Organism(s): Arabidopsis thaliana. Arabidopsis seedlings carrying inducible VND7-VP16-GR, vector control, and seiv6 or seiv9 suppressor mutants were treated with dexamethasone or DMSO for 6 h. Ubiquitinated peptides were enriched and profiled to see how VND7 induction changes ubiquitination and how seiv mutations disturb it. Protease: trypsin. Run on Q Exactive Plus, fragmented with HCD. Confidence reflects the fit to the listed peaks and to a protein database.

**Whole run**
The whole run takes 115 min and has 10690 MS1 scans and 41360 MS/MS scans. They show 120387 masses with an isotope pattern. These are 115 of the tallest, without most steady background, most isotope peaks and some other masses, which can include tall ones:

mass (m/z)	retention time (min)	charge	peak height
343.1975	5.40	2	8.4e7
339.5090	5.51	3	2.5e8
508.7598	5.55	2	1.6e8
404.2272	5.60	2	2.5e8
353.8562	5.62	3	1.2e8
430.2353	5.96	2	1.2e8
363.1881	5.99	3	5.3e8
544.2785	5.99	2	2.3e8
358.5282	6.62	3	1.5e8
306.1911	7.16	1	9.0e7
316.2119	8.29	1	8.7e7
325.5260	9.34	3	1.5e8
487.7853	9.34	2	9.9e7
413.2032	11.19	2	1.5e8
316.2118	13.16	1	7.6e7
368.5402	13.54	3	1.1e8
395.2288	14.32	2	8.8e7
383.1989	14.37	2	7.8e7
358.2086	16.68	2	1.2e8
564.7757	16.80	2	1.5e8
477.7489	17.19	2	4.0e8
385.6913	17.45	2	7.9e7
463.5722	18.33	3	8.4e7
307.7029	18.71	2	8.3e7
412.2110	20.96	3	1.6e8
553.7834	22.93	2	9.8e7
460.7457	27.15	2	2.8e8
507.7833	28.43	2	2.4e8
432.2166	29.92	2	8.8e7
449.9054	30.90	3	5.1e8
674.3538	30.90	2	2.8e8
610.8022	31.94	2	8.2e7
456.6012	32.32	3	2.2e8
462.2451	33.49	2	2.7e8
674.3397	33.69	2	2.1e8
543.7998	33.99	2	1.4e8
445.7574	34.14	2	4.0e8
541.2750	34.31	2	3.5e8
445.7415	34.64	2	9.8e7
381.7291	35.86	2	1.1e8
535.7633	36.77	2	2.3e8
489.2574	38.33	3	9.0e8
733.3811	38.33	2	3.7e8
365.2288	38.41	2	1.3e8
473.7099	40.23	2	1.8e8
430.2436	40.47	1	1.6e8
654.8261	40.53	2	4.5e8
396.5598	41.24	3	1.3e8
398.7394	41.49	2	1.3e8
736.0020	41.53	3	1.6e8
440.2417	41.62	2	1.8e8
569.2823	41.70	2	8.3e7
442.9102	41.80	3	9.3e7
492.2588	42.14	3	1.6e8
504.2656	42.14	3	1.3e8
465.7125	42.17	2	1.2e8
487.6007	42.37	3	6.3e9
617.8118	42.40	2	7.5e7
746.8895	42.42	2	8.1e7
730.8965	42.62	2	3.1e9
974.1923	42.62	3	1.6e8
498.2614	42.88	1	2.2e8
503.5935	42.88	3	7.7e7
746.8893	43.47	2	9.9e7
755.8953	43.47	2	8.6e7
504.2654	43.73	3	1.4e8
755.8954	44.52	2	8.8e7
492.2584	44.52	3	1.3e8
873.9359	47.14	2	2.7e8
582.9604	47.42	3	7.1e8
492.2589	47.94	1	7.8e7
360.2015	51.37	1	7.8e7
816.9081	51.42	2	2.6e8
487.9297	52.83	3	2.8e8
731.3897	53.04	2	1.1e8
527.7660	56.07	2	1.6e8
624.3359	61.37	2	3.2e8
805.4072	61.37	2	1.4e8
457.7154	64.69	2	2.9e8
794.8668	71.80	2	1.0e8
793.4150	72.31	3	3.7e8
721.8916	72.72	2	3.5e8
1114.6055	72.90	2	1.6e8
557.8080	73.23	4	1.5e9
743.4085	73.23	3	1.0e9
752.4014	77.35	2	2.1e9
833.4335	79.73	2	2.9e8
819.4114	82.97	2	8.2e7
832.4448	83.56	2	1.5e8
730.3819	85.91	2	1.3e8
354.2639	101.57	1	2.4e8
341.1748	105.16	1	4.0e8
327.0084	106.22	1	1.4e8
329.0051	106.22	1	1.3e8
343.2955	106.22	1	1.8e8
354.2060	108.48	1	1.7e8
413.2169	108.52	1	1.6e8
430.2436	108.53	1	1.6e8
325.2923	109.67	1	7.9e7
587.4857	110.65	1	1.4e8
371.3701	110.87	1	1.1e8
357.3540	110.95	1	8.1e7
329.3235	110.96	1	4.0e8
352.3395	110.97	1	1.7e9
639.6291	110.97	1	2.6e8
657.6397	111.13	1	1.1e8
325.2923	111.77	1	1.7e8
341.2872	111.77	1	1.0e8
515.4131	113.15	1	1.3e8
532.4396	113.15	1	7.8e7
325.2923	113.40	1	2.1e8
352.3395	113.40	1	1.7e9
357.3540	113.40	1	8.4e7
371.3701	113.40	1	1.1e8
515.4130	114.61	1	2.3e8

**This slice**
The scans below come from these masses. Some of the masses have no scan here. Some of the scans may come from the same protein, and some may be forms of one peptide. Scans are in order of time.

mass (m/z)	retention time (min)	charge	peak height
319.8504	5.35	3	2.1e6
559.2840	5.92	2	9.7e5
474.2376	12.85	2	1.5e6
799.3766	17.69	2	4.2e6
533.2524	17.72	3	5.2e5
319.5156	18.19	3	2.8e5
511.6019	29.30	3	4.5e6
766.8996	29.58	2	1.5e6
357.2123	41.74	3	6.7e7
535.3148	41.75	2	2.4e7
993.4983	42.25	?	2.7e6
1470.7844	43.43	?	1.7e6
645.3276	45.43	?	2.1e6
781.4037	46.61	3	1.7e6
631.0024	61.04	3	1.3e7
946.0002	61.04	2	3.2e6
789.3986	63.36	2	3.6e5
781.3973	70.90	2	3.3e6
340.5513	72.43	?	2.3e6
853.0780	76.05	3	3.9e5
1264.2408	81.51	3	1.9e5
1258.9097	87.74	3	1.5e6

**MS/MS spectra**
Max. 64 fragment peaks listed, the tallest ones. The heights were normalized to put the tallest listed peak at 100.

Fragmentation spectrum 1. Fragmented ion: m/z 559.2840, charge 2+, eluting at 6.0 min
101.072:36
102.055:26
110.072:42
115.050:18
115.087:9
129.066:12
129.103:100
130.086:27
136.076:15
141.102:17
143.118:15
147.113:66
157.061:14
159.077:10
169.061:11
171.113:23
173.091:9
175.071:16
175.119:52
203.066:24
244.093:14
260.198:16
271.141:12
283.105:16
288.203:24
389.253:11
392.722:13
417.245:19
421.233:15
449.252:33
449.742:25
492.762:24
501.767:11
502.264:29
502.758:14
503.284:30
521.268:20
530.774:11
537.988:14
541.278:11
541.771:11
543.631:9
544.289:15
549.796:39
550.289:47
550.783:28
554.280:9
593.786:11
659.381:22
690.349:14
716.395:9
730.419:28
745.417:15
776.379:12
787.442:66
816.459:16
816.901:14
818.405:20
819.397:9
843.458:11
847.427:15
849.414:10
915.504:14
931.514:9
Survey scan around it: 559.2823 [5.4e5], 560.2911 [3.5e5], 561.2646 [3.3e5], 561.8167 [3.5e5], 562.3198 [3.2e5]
Shortlist:
1) SDQGAK[+114.0429]EIR (confidence 99%)
Source protein: Auxin efflux carrier component 3 (PIN3, Q9S7Z8)
Identified fragments: y6 at 787.442 | y1 at 175.119 | imm(Q) at 101.072 | y7-18^2 at 449.252 | y5 at 730.419 | imm(E) at 102.055 | y7-17^2 at 449.742 | y2 at 288.203 | b2 at 203.066 | y4 at 659.381 | y3 at 417.245 | a2 at 175.071 | y7 at 915.504

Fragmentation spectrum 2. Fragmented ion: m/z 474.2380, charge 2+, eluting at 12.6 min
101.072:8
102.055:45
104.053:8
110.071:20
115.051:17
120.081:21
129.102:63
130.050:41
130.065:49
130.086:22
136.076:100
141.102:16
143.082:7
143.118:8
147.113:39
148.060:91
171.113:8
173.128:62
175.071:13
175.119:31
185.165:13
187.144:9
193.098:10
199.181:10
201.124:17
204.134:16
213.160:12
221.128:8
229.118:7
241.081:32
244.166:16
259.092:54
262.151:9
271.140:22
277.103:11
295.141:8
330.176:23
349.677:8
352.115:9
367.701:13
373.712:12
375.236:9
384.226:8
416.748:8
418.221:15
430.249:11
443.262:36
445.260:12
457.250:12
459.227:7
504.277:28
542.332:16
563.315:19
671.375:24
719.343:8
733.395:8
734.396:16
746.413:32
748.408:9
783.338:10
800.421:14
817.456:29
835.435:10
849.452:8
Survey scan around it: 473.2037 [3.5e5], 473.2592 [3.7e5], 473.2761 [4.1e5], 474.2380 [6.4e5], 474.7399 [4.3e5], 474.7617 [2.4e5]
Shortlist:
1) SK[+114.0429]IVEEE (confidence 98%)
Source protein: Large ribosomal subunit protein uL6z/uL6y (RPL9B, P49209)
Identified fragments: y1 at 148.060 | y2-18 at 259.092 | imm(E) at 102.055 | y1-18 at 130.050 | b3 at 443.262 | b5 at 671.375 | b2 at 330.176 | b4 at 542.332 | b6 at 800.421 | y2 at 277.103

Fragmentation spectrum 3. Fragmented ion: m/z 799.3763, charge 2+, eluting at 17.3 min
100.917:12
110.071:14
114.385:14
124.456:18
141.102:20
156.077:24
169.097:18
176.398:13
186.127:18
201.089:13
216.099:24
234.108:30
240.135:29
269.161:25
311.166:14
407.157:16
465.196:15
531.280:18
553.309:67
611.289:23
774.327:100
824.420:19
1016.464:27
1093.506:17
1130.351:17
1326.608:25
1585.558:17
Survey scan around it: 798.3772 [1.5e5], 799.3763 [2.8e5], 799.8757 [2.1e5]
Shortlist:
1) EAAPAAAK[+114.0429]PADEQQS (confidence 90%)
Source protein: 14-3-3-like protein GF14 chi (GRF1, P42643)
Identified fragments: y7 at 774.327 | internal PAAAK[+114.0429] at 553.309 | y2 at 234.108 | internal AAP at 240.135 | y8 at 1016.464 | y12 at 1326.608 | y2-18 at 216.099 | b8 at 824.420 | b2 at 201.089

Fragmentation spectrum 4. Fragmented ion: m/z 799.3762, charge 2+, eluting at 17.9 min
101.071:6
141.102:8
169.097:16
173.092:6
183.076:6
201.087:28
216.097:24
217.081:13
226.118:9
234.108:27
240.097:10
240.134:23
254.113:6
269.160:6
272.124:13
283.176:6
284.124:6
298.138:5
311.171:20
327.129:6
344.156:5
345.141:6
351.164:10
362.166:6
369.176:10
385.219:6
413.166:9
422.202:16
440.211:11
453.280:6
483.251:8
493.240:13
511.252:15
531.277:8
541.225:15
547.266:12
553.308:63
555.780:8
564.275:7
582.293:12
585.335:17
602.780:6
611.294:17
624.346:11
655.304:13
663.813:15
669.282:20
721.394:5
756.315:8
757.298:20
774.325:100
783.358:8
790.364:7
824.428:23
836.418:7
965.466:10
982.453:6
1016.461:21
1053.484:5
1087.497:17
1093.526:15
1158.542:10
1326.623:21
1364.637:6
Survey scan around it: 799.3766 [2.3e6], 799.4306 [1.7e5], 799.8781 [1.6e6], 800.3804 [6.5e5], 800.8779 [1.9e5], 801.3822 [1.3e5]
Same precursor as scan 3. The peaks in common include scan 3's b2, b8, y2, y7, y8 and y12.
Shortlist:
1) EAAPAAAK[+114.0429]PADEQQS (confidence 99%)
Source protein: 14-3-3-like protein GF14 chi (GRF1, P42643)
Identified fragments: y7 at 774.325 | internal PAAAK[+114.0429] at 553.308 | b2 at 201.087 | y2 at 234.108 | y2-18 at 216.097 | internal AAP at 240.134 | b8 at 824.428 | y8 at 1016.461 | y12 at 1326.623 | internal PADEQQ at 669.282 | y7-17 at 757.298 | internal AAPA at 311.171 | y9 at 1087.497 | b5-18 at 422.202 | internal AP at 169.097 | internal PADEQ at 541.225 | y12^2 at 663.813 | b6 at 511.252 | y2-17 at 217.081 | y12-17^2 at 655.304 | b6-18 at 493.240 | b3 at 272.124 | b7 at 582.293 | b5 at 440.211 | y10 at 1158.542 | b4 at 369.176 | b4-18 at 351.164 | internal PADE at 413.166 | y7-18 at 756.315 | internal AP-28 at 141.102 | p-18^2 at 790.364 | b7-18 at 564.275 | internal AAK[+114.0429] at 385.219 | b3-18 at 254.113 | imm(Q) at 101.071 | a2 at 173.092 | y3-17 at 345.141 | y3 at 362.166 | b2-18 at 183.076 | b13 at 1364.637 | internal PAD at 284.124 | y3-18 at 344.156

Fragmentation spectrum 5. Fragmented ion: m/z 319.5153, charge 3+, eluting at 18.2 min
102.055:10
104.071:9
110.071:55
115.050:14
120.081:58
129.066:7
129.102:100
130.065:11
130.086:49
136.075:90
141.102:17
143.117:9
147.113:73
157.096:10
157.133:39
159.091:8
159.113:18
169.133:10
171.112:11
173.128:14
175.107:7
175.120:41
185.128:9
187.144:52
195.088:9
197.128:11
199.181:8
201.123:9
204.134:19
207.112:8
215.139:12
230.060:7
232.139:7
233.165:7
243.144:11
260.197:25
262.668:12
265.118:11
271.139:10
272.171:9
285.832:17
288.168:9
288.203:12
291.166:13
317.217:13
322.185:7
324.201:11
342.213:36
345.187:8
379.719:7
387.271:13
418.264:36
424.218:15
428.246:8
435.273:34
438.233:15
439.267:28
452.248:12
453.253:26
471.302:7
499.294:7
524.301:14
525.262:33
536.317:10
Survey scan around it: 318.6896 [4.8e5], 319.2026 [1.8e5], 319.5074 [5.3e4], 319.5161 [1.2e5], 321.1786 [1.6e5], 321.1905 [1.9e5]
Shortlist:
1) TPTWAKPR (confidence 65%)
2) something else (confidence 35%)
Source protein: SNARE-interacting protein KEULE (KEU, Q9C5X3), if the peptide is right
Identified fragments: y1 at 175.120 | y7^3 at 285.832 | a2 at 171.112 | y2 at 272.171 | y7^2 at 428.246 | imm(W) at 159.091 | y4 at 471.302 | y6^2 at 379.719

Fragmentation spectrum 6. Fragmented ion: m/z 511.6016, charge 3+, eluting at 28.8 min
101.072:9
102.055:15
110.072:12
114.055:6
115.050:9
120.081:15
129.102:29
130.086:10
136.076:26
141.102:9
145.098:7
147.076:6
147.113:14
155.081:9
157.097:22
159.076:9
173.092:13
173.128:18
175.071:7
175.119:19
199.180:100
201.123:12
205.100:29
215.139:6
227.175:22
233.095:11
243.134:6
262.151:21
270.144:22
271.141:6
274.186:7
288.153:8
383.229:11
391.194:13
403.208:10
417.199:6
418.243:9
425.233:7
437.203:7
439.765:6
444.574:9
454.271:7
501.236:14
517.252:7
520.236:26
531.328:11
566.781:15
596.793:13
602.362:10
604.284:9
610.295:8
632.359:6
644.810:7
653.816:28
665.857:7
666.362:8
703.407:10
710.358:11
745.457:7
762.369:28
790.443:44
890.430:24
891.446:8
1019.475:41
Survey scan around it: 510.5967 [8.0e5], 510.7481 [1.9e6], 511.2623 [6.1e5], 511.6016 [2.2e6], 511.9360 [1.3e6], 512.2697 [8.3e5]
Shortlist:
1) IISSIEQK[+114.0429]EESR (confidence 99%)
Source protein: 14-3-3-like protein GF14 chi (GRF1, P42643) (or a close relative)
Identified fragments: a2 at 199.180 | y7 at 1019.475 | y10^2 at 653.816 | y5 at 762.369 | y4 at 520.236 | y6 at 890.430 | internal ISS-18 at 270.144 | b2 at 227.175 | y2 at 262.151 | y1 at 175.119 | internal IS-28 at 173.128 | imm(E) at 102.055 | y8^2 at 566.781 | y7-18^2 at 501.236 | y3 at 391.194 | internal IS at 201.123 | b4-18 at 383.229 | y11^2 at 710.358 | imm(Q) at 101.072 | y9^2 at 610.295 | internal ISS at 288.153 | internal SS at 175.071 | y6-17^2 at 437.203 | y10-18^2 at 644.810 | internal SSIE at 417.199 | internal IE at 243.134 | internal SS-28 at 147.076 | internal IE-28 at 215.139

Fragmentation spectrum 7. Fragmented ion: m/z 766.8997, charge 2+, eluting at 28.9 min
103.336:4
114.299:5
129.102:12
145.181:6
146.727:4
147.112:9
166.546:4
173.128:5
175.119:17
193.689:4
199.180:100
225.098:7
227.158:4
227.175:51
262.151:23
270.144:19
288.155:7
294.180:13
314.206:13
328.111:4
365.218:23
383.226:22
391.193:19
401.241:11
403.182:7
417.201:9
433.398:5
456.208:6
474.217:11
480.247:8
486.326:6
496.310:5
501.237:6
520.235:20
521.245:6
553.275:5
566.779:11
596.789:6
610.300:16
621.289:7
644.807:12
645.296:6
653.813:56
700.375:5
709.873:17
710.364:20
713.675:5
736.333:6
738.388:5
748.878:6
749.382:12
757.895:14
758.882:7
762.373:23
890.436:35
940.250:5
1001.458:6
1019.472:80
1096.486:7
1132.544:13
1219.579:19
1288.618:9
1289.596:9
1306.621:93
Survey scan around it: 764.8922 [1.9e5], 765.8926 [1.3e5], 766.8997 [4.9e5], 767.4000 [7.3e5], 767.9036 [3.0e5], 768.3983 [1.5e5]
The same neutral mass as scan 6, in a different charge state and at about the same time. Recurring here: that scan's y4, y5, y6, y7, y8^2, y9^2, y10^2 and y11^2.
Shortlist:
1) IISSIEQK[+114.0429]EESR (confidence 99%)
Source protein: 14-3-3-like protein GF14 chi (GRF1, P42643) (or a close relative)
Identified fragments: a2 at 199.180 | y10 at 1306.621 | y7 at 1019.472 | y10^2 at 653.813 | b2 at 227.175 | y6 at 890.436 | y2 at 262.151 | y5 at 762.373 | b4-18 at 383.226 | y11^2 at 710.364 | y4 at 520.235 | y3 at 391.193 | internal ISS-18 at 270.144 | y9 at 1219.579 | y1 at 175.119 | y9^2 at 610.300 | p-18^2 at 757.895 | b3 at 314.206 | y8 at 1132.544 | y10-18^2 at 644.807 | b4 at 401.241 | y8^2 at 566.779 | y10-18 at 1288.618 | y10-17 at 1289.596 | internal SSIE at 417.201 | internal ISS at 288.155 | y10-17^2 at 645.296 | y7-18 at 1001.458 | y7-18^2 at 501.237 | b5-18 at 496.310

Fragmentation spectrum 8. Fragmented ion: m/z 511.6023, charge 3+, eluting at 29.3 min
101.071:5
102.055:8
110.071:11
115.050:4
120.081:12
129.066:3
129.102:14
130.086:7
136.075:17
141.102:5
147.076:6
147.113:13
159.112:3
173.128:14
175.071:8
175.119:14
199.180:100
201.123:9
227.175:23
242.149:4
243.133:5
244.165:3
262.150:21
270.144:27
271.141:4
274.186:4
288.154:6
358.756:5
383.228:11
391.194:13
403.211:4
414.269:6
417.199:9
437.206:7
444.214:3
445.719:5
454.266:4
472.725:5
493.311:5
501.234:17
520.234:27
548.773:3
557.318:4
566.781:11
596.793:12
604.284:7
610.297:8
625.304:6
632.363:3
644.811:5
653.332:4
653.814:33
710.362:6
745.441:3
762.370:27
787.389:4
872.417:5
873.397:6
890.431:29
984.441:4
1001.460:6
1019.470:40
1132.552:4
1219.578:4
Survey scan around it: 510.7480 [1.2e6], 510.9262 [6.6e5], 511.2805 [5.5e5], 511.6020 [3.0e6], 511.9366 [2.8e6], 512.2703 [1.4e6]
Same neutral mass as scan 7, in a different charge state and at about the same time. The peaks in common include scan 7's y6, y7, y8, y8^2, y9, y9^2, y10^2 and y11^2.
Shortlist:
1) IISSIEQK[+114.0429]EESR (confidence 99%)
Source protein: 14-3-3-like protein GF14 chi (GRF1, P42643) (or a close relative)
Identified fragments: a2 at 199.180 | y7 at 1019.470 | y10^2 at 653.814 | y6 at 890.431 | y5 at 762.370 | y4 at 520.234 | internal ISS-18 at 270.144 | b2 at 227.175 | y2 at 262.150 | y7-18^2 at 501.234 | internal IS-28 at 173.128 | y1 at 175.119 | y3 at 391.194 | y8^2 at 566.781 | b4-18 at 383.228 | internal IS at 201.123 | internal SSIE at 417.199 | imm(E) at 102.055 | internal SS at 175.071 | y9^2 at 610.297 | y6-17^2 at 437.206 | internal SS-28 at 147.076 | y6-17 at 873.397 | y11^2 at 710.362 | y7-18 at 1001.460 | internal ISS at 288.154 | imm(Q) at 101.071 | y6-18 at 872.417 | y6^2 at 445.719 | internal IE at 243.133 | y10-18^2 at 644.811 | y8 at 1132.552 | y9 at 1219.578

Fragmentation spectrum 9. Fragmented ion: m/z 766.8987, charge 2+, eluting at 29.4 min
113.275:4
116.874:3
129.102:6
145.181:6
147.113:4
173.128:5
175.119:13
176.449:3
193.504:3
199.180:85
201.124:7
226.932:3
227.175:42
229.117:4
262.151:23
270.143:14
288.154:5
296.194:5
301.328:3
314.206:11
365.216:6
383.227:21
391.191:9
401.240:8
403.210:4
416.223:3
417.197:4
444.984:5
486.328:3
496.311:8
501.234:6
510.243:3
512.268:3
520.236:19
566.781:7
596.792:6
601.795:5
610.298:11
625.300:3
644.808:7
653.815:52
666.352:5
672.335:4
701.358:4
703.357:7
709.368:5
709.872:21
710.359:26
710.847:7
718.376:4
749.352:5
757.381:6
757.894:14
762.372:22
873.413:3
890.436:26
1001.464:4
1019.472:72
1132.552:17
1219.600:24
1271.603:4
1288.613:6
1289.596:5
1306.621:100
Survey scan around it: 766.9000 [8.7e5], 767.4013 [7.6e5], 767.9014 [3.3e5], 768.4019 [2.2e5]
The same neutral mass as scan 6, at another charge. Shared peaks include that scan's y4, y5, y6, y7, y8^2, y9^2, y10^2 and y11^2.
Shortlist:
1) IISSIEQK[+114.0429]EESR (confidence 99%)
Source protein: 14-3-3-like protein GF14 chi (GRF1, P42643) (or a close relative)
Identified fragments: y10 at 1306.621 | a2 at 199.180 | y7 at 1019.472 | y10^2 at 653.815 | b2 at 227.175 | y6 at 890.436 | y11^2 at 710.359 | y9 at 1219.600 | y2 at 262.151 | y5 at 762.372 | b4-18 at 383.227 | y4 at 520.236 | y8 at 1132.552 | internal ISS-18 at 270.143 | p-18^2 at 757.894 | y1 at 175.119 | y9^2 at 610.298 | b3 at 314.206 | y3 at 391.191 | b4 at 401.240 | b5-18 at 496.311 | internal IS at 201.124 | y10-18^2 at 644.808 | y8^2 at 566.781 | y10-18 at 1288.613 | y7-18^2 at 501.234 | internal ISS at 288.154 | internal IS-28 at 173.128 | b3-18 at 296.194 | y10-17 at 1289.596 | internal SSIE at 417.197 | y11-18^2 at 701.358 | y7-18 at 1001.464 | y6-17 at 873.413 | y7^2 at 510.243

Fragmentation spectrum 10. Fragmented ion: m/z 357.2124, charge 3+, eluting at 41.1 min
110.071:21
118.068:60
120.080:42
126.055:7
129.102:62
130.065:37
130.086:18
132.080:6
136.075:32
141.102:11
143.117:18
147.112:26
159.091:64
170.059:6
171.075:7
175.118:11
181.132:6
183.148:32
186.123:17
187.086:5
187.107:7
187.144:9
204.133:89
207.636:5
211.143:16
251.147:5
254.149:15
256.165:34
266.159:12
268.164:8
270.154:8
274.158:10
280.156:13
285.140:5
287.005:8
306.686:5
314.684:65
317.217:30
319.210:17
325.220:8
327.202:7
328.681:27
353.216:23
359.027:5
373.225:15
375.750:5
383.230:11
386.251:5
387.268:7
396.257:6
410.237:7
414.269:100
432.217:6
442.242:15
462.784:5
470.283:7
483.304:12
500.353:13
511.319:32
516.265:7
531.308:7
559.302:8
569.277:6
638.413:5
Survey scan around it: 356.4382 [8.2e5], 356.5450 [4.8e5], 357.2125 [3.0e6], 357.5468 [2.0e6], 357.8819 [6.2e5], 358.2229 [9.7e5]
Shortlist:
1) GGLK[+114.0429]WPLGK (confidence 80%)
2) something else (confidence 20%)
Source protein: DUF7903 domain-containing protein (AN1_LOCUS15804, A0A654FGS6), if the peptide is right
Identified fragments: y4 at 414.269 | y2 at 204.133 | imm(W) at 159.091 | y1-18 at 129.102 | y3 at 317.217 | b5^2 at 328.681 | y1 at 147.112 | y1-17 at 130.086 | y2-18 at 186.123 | internal PLG at 268.164 | y2-17 at 187.107 | y4-18 at 396.257 | y4^2 at 207.636

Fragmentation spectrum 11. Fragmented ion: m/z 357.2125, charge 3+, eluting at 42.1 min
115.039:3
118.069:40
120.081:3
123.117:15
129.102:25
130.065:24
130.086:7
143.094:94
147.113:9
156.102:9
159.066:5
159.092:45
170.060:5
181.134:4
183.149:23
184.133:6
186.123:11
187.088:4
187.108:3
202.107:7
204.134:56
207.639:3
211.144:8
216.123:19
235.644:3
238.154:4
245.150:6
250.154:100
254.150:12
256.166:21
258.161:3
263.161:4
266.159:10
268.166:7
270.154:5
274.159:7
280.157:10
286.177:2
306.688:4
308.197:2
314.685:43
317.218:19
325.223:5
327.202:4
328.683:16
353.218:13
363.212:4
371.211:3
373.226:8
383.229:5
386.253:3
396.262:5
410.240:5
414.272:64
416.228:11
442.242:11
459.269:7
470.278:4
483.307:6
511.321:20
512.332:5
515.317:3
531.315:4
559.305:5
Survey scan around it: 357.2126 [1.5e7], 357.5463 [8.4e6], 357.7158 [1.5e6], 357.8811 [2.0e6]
Shortlist:
1) GGLK[+114.0429]WPLGK (confidence 90%)
Source protein: DUF7903 domain-containing protein (AN1_LOCUS15804, A0A654FGS6)
Identified fragments: y4 at 414.272 | y2 at 204.134 | imm(W) at 159.092 | y1-18 at 129.102 | y3 at 317.218 | b5^2 at 328.683 | y2-18 at 186.123 | y1 at 147.113 | internal PLG at 268.166 | y1-17 at 130.086 | y4-18 at 396.262 | b4 at 470.278 | y4^2 at 207.639 | b4^2 at 235.644 | y2-17 at 187.108

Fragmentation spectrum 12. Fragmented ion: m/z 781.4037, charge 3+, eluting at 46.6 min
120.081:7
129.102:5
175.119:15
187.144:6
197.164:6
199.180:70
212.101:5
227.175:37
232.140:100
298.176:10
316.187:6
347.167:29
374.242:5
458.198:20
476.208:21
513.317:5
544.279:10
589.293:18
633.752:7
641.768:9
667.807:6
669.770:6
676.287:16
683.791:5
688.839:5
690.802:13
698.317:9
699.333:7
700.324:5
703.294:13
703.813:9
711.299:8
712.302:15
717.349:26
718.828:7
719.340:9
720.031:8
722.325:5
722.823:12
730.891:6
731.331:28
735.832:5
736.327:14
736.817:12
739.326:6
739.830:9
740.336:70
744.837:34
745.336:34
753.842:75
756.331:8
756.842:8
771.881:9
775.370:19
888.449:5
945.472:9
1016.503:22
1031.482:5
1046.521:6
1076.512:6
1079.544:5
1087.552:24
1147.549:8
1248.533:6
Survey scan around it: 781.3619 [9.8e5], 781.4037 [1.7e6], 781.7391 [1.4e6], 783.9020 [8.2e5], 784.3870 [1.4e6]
Shortlist:
1) LAPNSTAALQSK[+114.0429]TGLGGAEASQR (confidence 90%)
Source protein: Auxin efflux carrier component 3 (PIN3, Q9S7Z8)
Identified fragments: y8 at 775.370 | y1 at 175.119 | y10 at 945.472 | y21^3 at 720.031 | y11 at 1046.521 | y21^2 at 1079.544 | y9 at 888.449

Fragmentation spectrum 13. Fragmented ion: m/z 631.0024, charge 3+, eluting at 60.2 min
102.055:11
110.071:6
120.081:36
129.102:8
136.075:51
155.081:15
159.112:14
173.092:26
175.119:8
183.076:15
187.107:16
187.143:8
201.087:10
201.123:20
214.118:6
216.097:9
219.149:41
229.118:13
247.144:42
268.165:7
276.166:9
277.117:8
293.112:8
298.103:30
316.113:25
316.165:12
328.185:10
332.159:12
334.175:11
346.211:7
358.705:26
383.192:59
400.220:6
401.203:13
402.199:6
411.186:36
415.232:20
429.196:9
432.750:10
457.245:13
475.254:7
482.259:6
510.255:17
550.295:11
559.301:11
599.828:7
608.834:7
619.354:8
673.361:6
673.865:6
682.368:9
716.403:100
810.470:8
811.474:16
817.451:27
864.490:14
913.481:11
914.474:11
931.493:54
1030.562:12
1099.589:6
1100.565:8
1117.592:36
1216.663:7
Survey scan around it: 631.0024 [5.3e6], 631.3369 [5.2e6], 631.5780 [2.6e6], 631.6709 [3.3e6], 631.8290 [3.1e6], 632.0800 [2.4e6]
Shortlist:
1) EADIVFVSVNTPTK[+114.0429]TR (confidence 99%)
Source protein: UDP-glucose 6-dehydrogenase 2 (UGD2, Q9LIA8) (or a close relative)
Identified fragments: y5 at 716.403 | y7 at 931.493 | internal VF at 247.144 | internal VF-28 at 219.149 | y9 at 1117.592 | b4-18 at 411.186 | imm(F) at 120.081 | b3-18 at 298.103 | y6 at 817.451 | a2 at 173.092 | y5^2 at 358.705 | b3 at 316.113 | internal DI-28 at 201.123 | b5-18 at 510.255 | internal VS at 187.107 | b2-18 at 183.076 | internal VS-28 at 159.112 | a4 at 401.203 | y7-18^2 at 457.245 | internal DI at 229.118 | internal FVS-18 at 316.165 | y8 at 1030.562 | internal FVS at 334.175 | a1 at 102.055 | y9-18^2 at 550.295 | y7-17 at 914.474 | y9^2 at 559.301 | y7-18 at 913.481 | internal DIV at 328.185 | b2 at 201.087 | internal NT at 216.097 | y11^2 at 682.368 | y2 at 276.166 | b4 at 429.196 | y4 at 619.354 | y1 at 175.119 | y9-17 at 1100.565 | y10 at 1216.663 | y10^2 at 608.834 | internal DIVF at 475.254 | internal VFV at 346.211 | y10-18^2 at 599.828 | y6-18^2 at 400.220 | y11-18^2 M+1 at 673.865 | y9-18 at 1099.589 | internal VN at 214.118 | y11-18^2 at 673.361 | internal SVNT at 402.199

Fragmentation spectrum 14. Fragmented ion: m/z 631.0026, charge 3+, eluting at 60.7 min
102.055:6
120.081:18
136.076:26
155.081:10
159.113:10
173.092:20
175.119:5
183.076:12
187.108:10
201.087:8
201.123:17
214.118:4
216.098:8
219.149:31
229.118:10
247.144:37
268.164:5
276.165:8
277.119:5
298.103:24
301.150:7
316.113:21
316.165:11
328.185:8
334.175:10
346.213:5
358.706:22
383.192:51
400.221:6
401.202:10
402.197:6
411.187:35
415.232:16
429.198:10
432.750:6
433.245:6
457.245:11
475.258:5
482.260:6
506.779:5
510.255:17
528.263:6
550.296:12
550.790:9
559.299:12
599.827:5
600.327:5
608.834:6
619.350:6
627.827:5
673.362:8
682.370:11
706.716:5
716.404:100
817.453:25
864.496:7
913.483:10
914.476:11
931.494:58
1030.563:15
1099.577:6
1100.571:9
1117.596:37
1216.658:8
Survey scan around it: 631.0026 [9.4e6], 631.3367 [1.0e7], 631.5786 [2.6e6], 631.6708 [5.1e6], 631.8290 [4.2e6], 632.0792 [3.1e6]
The same precursor as scan 13. The peaks in common include that scan's y6, y7, y8, y9, y9^2, y10, y10^2 and y11^2.
Shortlist:
1) EADIVFVSVNTPTK[+114.0429]TR (confidence 99%)
Source protein: UDP-glucose 6-dehydrogenase 2 (UGD2, Q9LIA8) (or a close relative)
Identified fragments: y5 at 716.404 | y7 at 931.494 | internal VF at 247.144 | y9 at 1117.596 | b4-18 at 411.187 | internal VF-28 at 219.149 | y6 at 817.453 | b3-18 at 298.103 | y5^2 at 358.706 | b3 at 316.113 | a2 at 173.092 | imm(F) at 120.081 | b5-18 at 510.255 | internal DI-28 at 201.123 | y8 at 1030.563 | b2-18 at 183.076 | y9^2 at 559.299 | y9-18^2 at 550.296 | y7-18^2 at 457.245 | y7-17 at 914.476 | y11^2 at 682.370 | internal FVS-18 at 316.165 | internal VS-28 at 159.113 | internal DI at 229.118 | a4 at 401.202 | internal FVS at 334.175 | y7-18 at 913.483 | internal VS at 187.108 | b4 at 429.198 | y9-17 at 1100.571 | y9-17^2 at 550.790 | internal NT at 216.098 | b2 at 201.087 | internal DIV at 328.185 | y2 at 276.165 | y11-18^2 at 673.362 | y10 at 1216.658 | internal SVN at 301.150 | internal VFVS at 433.245 | y10^2 at 608.834 | a1 at 102.055 | internal SVNT at 402.197 | y4 at 619.350 | y9-18 at 1099.577 | b5 at 528.263 | y6-18^2 at 400.221 | y1 at 175.119 | y10-17^2 at 600.327 | y10-18^2 at 599.827 | internal VFV at 346.213 | y8-18^2 at 506.779 | internal DIVF at 475.258 | internal VN at 214.118

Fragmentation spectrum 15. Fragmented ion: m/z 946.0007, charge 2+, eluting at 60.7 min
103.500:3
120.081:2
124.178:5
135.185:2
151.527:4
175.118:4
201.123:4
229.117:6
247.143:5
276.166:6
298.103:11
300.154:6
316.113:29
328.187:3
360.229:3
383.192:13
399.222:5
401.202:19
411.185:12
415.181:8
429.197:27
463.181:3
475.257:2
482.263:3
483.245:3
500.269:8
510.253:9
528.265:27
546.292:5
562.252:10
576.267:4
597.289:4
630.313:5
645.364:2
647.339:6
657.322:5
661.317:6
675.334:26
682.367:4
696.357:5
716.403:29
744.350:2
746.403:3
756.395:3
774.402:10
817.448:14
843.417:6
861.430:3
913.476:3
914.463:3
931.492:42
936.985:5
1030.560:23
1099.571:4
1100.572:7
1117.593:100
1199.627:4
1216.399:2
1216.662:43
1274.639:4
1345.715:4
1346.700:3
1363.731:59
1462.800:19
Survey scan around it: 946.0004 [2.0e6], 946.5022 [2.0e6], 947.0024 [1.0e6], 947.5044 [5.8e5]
Same neutral mass as scan 14, at another charge and at about the same time. Shared peaks include that scan's y2, y5, y6, y7, y8, y9, y10 and y11^2.
Shortlist:
1) EADIVFVSVNTPTK[+114.0429]TR (confidence 99%)
Source protein: UDP-glucose 6-dehydrogenase 2 (UGD2, Q9LIA8) (or a close relative)
Identified fragments: y9 at 1117.593 | y11 at 1363.731 | y10 at 1216.662 | y7 at 931.492 | y5 at 716.403 | b3 at 316.113 | b4 at 429.197 | b5 at 528.265 | b6 at 675.334 | y8 at 1030.560 | y12 at 1462.800 | a4 at 401.202 | y6 at 817.448 | b4-18 at 411.185 | b3-18 at 298.103 | b7 at 774.402 | b5-18 at 510.253 | a5 at 500.269 | y9-17 at 1100.572 | internal DI at 229.117 | b8-18 at 843.417 | internal ADI at 300.154 | a6 at 647.339 | y2 at 276.166 | internal ADIV at 399.222 | b6-18 at 657.322 | internal VF at 247.143 | p-18^2 at 936.985 | internal DI-28 at 201.123 | y11-18 at 1345.715 | y1 at 175.118 | y11^2 at 682.367 | y10-17 at 1199.627 | internal DIV at 328.187 | b8 at 861.430 | internal IVF at 360.229 | y7-17 at 914.463 | b7-18 at 756.395 | y7-18 at 913.476 | y11-17 at 1346.700 | a7 at 746.403 | imm(F) at 120.081 | internal DIVF at 475.257

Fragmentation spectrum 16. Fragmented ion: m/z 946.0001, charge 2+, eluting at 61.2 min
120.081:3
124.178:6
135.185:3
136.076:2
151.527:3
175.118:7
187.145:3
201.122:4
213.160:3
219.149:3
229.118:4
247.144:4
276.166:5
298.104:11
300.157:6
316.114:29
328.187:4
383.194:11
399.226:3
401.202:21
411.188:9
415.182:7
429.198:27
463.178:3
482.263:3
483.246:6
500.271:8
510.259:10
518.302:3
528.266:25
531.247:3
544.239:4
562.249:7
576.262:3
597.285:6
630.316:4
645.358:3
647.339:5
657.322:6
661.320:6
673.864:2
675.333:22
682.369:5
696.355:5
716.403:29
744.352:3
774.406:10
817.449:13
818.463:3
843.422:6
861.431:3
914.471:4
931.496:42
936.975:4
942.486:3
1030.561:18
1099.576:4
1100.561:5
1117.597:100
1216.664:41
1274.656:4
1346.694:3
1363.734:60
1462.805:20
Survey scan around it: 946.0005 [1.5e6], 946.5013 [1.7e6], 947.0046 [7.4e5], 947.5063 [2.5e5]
Same neutral mass as scan 13, in a different charge state. Shared peaks include scan 13's y2, y5, y6, y7, y8, y9, y10 and y11^2.
Shortlist:
1) EADIVFVSVNTPTK[+114.0429]TR (confidence 99%)
Source protein: UDP-glucose 6-dehydrogenase 2 (UGD2, Q9LIA8) (or a close relative)
Identified fragments: y9 at 1117.597 | y11 at 1363.734 | y7 at 931.496 | y10 at 1216.664 | b3 at 316.114 | y5 at 716.403 | b4 at 429.198 | b5 at 528.266 | b6 at 675.333 | a4 at 401.202 | y12 at 1462.805 | y8 at 1030.561 | y6 at 817.449 | b3-18 at 298.104 | b7 at 774.406 | b5-18 at 510.259 | b4-18 at 411.188 | a5 at 500.271 | y1 at 175.118 | b6-18 at 657.322 | internal ADI at 300.157 | b8-18 at 843.422 | a6 at 647.339 | y11^2 at 682.369 | y9-17 at 1100.561 | y2 at 276.166 | y7-17 at 914.471 | internal DI-28 at 201.122 | internal DI at 229.118 | internal DIV at 328.187 | y9-18 at 1099.576 | internal VF at 247.144 | internal VF-28 at 219.149 | internal ADIV at 399.226 | y11-17 at 1346.694 | b9-18 at 942.486 | y3 at 518.302 | internal IV at 213.160 | b8 at 861.431 | imm(F) at 120.081

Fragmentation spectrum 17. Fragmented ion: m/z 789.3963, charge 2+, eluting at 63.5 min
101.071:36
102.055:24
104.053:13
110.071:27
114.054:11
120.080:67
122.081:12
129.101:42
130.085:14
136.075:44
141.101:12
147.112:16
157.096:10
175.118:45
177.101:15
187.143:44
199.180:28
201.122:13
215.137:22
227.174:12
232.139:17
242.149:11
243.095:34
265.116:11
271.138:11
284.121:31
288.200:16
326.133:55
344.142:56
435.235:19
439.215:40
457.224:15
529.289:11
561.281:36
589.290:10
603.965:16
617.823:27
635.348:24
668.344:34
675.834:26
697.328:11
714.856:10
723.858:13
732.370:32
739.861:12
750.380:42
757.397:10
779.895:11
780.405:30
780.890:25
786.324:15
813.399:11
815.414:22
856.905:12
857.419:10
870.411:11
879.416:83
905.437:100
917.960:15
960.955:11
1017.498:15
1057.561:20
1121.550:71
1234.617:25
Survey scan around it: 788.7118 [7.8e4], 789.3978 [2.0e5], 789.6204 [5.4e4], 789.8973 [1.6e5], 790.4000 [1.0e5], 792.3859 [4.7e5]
Shortlist:
1) [+42.0106]-AETLK[+114.0429]EDSIM[+15.9949]IR (confidence 99%)
Source protein: Probable CCR4-associated factor 1 homolog 10 (CAF1-10, Q9LEU4)
Identified fragments: y7 at 879.416 | y8 at 1121.550 | b3 at 344.142 | b3-18 at 326.133 | y1 at 175.118 | internal TL-28 at 187.143 | y6 at 750.380 | b4-18 at 439.215 | y8^2 at 561.281 | b2 at 243.095 | y10^2 at 668.344 | y6-18 at 732.370 | y9^2 at 617.823 | y5 at 635.348 | imm(E) at 102.055 | y7-64 at 815.414 | internal TL at 215.137 | y3 at 435.235 | y2 at 288.200 | b4 at 457.224 | imm(M) at 104.053 | y11-18^2 at 723.858 | internal SI at 201.122 | b1 at 114.054

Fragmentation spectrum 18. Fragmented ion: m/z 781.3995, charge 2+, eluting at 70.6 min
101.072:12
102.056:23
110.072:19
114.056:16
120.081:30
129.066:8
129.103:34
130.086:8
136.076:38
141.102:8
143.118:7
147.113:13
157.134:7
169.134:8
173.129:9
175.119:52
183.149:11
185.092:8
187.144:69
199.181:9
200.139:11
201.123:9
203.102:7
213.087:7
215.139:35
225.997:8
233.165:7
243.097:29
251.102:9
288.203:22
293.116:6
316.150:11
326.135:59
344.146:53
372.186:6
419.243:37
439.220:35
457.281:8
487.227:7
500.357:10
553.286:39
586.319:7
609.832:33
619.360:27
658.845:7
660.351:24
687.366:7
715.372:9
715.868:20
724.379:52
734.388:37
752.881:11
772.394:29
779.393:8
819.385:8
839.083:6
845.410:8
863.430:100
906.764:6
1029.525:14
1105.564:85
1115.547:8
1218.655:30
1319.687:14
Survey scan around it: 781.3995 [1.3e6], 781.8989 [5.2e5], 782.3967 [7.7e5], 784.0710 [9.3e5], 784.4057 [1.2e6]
Compared with scan 17, this peptide measures about 15.99 Da lighter. Recurring here: scan 17's b1, b2, b3, y1 and y2. Moved by the same mass: scan 17's y3 to 419.243, y5 to 619.360, y6 to 734.388, y7 to 863.430, y8 to 1105.564.
Shortlist:
1) [+42.0106]-AETLK[+114.0429]EDSIMIR (confidence 99%)
Source protein: Probable CCR4-associated factor 1 homolog 10 (CAF1-10, Q9LEU4)
Identified fragments: y7 at 863.430 | y8 at 1105.564 | internal TL-28 at 187.144 | b3-18 at 326.135 | b3 at 344.146 | y1 at 175.119 | y8^2 at 553.286 | y3 at 419.243 | y6 at 734.388 | internal TL at 215.139 | b4-18 at 439.220 | y9^2 at 609.832 | y9 at 1218.655 | p-18^2 at 772.394 | b2 at 243.097 | y5 at 619.360 | y10^2 at 660.351 | imm(E) at 102.056 | y2 at 288.203 | y11-18^2 at 715.868 | b1 at 114.056 | y10 at 1319.687 | a3 at 316.150 | internal SI-28 at 173.129 | internal SI at 201.123 | y7-18 at 845.410 | internal ETLK[+114.0429] at 586.319 | internal K[+114.0429]E at 372.186

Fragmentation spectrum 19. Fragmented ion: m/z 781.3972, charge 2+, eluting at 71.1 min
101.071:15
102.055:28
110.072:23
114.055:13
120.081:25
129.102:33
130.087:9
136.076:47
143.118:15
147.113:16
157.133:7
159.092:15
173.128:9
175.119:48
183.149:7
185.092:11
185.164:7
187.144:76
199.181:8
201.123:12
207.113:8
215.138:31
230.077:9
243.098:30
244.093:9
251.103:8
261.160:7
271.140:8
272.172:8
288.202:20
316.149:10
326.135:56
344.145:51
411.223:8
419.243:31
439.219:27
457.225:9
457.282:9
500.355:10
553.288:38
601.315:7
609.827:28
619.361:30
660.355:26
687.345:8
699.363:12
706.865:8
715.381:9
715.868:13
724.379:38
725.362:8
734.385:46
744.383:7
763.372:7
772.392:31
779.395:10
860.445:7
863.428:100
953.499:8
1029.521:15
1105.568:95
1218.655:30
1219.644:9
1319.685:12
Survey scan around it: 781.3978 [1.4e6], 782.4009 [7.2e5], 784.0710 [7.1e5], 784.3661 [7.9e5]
The same precursor as scan 18. Shared peaks include that scan's y6, y7, y8, y8^2, y9, y9^2, y10 and y10^2.
Shortlist:
1) [+42.0106]-AETLK[+114.0429]EDSIMIR (confidence 99%)
Source protein: Probable CCR4-associated factor 1 homolog 10 (CAF1-10, Q9LEU4)
Identified fragments: y7 at 863.428 | y8 at 1105.568 | internal TL-28 at 187.144 | b3-18 at 326.135 | b3 at 344.145 | y1 at 175.119 | y6 at 734.385 | y8^2 at 553.288 | p-18^2 at 772.392 | y3 at 419.243 | internal TL at 215.138 | y9 at 1218.655 | y5 at 619.361 | b2 at 243.098 | y9^2 at 609.827 | imm(E) at 102.055 | b4-18 at 439.219 | y10^2 at 660.355 | y2 at 288.202 | y11-18^2 at 715.868 | b1 at 114.055 | y10 at 1319.685 | b5 at 699.363 | internal SI at 201.123 | a3 at 316.149 | internal SI-28 at 173.128 | b4 at 457.225 | y9-17^2 at 601.315

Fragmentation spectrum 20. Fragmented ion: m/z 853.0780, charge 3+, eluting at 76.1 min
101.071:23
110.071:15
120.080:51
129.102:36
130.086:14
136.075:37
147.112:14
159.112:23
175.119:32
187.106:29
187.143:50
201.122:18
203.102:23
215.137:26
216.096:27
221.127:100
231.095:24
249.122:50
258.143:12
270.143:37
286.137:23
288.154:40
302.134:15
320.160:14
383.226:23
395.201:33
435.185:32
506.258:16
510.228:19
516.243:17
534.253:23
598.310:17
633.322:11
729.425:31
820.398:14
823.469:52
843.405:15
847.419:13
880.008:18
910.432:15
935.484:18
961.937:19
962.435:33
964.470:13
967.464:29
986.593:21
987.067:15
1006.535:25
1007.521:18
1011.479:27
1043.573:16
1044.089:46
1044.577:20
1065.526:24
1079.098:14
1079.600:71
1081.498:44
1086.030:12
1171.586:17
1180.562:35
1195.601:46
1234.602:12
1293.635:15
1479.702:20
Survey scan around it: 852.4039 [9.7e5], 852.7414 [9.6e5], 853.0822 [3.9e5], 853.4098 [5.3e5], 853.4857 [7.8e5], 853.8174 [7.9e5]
Shortlist:
1) TEAADAK[+114.0429]STPFQ[+0.9840]PYSEVFGIQR (confidence 25%)
2) TEAADAK[+114.0429]STPFQPYSEVFGIQR with an M+1 precursor (confidence 5%)
3) something else (confidence 70%)
The 1 Da shift has two readings: isotope or deamidation.
Source protein: Chlorophyll a-b binding protein CP29.1, chloroplastic (LHCB4.1, Q07473), if the peptide is right
Identified fragments under the best match: imm(F) at 120.080 | y10 at 1195.601 | imm(Y) at 136.075 | y1 at 175.119 | b2 at 231.095 | imm(Q) at 101.071 | a2 at 203.102 | y8 at 935.484 | y10^2 at 598.310 | b3 at 302.134 | p-17^3 at 847.419

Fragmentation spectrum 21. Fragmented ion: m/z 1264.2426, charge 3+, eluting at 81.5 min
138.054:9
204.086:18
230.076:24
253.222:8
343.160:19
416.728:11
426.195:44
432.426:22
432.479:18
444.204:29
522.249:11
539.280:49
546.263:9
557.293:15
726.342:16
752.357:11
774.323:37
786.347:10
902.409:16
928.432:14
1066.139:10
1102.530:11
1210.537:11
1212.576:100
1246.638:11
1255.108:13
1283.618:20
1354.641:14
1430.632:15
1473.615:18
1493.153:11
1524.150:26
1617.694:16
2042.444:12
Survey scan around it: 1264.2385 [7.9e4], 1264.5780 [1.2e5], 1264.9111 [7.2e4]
Shortlist:
1) DNLTLWTSDM[+15.9949]QDDVADDIK[+114.0429]EAAPAAAKPADEQQS with an M+1 precursor (confidence 85%)
2) something else (confidence 15%)
Source protein: 14-3-3-like protein GF14 chi (GRF1, P42643)
Identified fragments: y12 at 1212.576 | b5-18 at 539.280 | b4-18 at 426.195 | y7 at 774.323 | b4 at 444.204 | y28^2 at 1524.150 | b2 at 230.076 | y13 at 1283.618 | b3 at 343.160 | y27^2 at 1473.615 | b6-17 at 726.342 | y8 at 902.409 | b5 at 557.293 | y14 at 1354.641

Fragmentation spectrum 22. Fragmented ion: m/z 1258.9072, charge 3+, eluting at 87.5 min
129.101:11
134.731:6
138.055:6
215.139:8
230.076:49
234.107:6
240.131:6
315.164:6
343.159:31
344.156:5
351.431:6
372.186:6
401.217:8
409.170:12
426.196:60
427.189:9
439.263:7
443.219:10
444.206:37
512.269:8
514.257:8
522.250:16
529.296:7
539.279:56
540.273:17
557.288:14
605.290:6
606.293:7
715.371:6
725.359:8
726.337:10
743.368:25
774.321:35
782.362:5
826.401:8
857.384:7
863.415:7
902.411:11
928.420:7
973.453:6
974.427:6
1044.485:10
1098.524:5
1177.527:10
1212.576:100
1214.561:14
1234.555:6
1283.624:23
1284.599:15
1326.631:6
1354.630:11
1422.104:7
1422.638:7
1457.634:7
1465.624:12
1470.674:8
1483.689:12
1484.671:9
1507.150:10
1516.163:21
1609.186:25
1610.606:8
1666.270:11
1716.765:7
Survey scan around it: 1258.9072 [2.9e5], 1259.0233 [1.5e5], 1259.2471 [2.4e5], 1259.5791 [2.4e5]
Shortlist:
1) DNLTLWTSDMQDDVADDIK[+114.0429]EAAPAAAKPADEQQS with an M+1 precursor (confidence 90%)
Source protein: 14-3-3-like protein GF14 chi (GRF1, P42643)
Identified fragments: y12 at 1212.576 | b4-18 at 426.196 | b5-18 at 539.279 | b2 at 230.076 | b4 at 444.206 | y7 at 774.321 | b3 at 343.159 | b6 at 743.368 | y29^2 at 1609.186 | y13 at 1283.624 | y28^2 at 1516.163 | b5 at 557.288 | y15 at 1483.689 | y8 at 902.411 | y28-18^2 at 1507.150 | internal K[+114.0429]EA at 443.219 | y10 at 1044.485 | b6-17 at 726.337 | internal LT at 215.139 | internal K[+114.0429]EAA at 514.257 | internal TLW at 401.217 | b6-18 at 725.359 | b7-18 at 826.401 | a5 at 529.296 | internal PAAAK at 439.263 | y16^2 at 863.415 | internal K[+114.0429]E at 372.186 | a3 at 315.164 | a6 at 715.371 | y9 at 973.453 | y2 at 234.107 | internal AAP at 240.131 | y3-18 at 344.156

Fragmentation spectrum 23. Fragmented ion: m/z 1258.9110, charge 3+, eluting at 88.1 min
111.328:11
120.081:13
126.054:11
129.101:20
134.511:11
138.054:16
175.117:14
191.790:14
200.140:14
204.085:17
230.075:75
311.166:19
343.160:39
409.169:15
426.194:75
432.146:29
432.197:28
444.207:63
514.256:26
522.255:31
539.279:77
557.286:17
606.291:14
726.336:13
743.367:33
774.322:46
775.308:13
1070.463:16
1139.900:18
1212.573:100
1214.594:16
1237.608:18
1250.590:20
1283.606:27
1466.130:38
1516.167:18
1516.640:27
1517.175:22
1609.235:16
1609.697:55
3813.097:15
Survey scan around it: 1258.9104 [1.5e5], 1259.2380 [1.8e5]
Shortlist:
1) DNLTLWTSDMQDDVADDIK[+114.0429]EAAPAAAKPADEQQS with an M+1 precursor (confidence 55%)
2) something else (confidence 45%)
Source protein: 14-3-3-like protein GF14 chi (GRF1, P42643), if the peptide is right
Identified fragments: y12 at 1212.573 | b5-18 at 539.279 | b4-18 at 426.194 | b2 at 230.075 | b4 at 444.207 | y7 at 774.322 | b3 at 343.160 | b6 at 743.367 | y13 at 1283.606 | internal K[+114.0429]EAA at 514.256 | y28^2 at 1516.167 | b5 at 557.286 | internal AK at 200.140 | b6-17 at 726.336

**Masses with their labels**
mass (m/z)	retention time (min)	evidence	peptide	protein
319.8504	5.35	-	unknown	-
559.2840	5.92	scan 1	SDQGAK[+114.0429]EIR	PIN3
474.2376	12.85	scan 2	SK[+114.0429]IVEEE	RPL9B
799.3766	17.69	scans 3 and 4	EAAPAAAK[+114.0429]PADEQQS	GRF1
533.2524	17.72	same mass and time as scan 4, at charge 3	EAAPAAAK[+114.0429]PADEQQS	GRF1
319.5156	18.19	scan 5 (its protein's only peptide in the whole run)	TPTWAKPR (uncertain)	KEU, if the peptide is right (rests on one peptide)
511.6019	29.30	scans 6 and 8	IISSIEQK[+114.0429]EESR	GRF1 (or a close relative)
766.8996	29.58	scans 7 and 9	IISSIEQK[+114.0429]EESR	GRF1 (or a close relative)
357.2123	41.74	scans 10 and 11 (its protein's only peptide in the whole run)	GGLK[+114.0429]WPLGK	DUF7903 domain-containing protein (A0A654FGS6) (rests on one peptide)
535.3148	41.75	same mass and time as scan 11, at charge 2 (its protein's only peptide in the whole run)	GGLK[+114.0429]WPLGK	DUF7903 domain-containing protein (A0A654FGS6) (rests on one peptide)
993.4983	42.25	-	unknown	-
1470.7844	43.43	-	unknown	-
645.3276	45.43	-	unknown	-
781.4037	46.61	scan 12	LAPNSTAALQSK[+114.0429]TGLGGAEASQR	PIN3
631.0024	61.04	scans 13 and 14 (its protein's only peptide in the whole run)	EADIVFVSVNTPTK[+114.0429]TR	UGD2 (or a close relative) (rests on one peptide)
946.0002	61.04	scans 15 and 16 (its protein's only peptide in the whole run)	EADIVFVSVNTPTK[+114.0429]TR	UGD2 (or a close relative) (rests on one peptide)
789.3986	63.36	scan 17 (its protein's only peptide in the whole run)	[+42.0106]-AETLK[+114.0429]EDSIM[+15.9949]IR	CAF1-10 (rests on one peptide)
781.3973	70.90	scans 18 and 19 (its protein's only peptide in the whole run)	[+42.0106]-AETLK[+114.0429]EDSIMIR	CAF1-10 (rests on one peptide)
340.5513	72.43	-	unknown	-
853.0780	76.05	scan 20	TEAADAK[+114.0429]STPFQ[+0.9840]PYSEVFGIQR (only a guess)	LHCB4.1, if the peptide is right
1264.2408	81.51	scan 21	DNLTLWTSDM[+15.9949]QDDVADDIK[+114.0429]EAAPAAAKPADEQQS with an M+1 precursor	GRF1
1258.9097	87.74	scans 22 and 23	DNLTLWTSDMQDDVADDIK[+114.0429]EAAPAAAKPADEQQS with an M+1 precursor	GRF1

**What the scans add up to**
- Scans 1 and 12: 2 peptides of Auxin efflux carrier component 3 (PIN3, Q9S7Z8). These scans cover residues 389-397 and 448-470 of its 640 residues.
- Scans 3, 4, 6, 7, 8, 9, 21 and 22: 3 peptides of 14-3-3-like protein GF14 chi (GRF1, P42643). These scans cover residues 70-81 and 234-267 of its 267 residues. 1 of the peptides could also come from a close relative. Scan 23 may belong here too.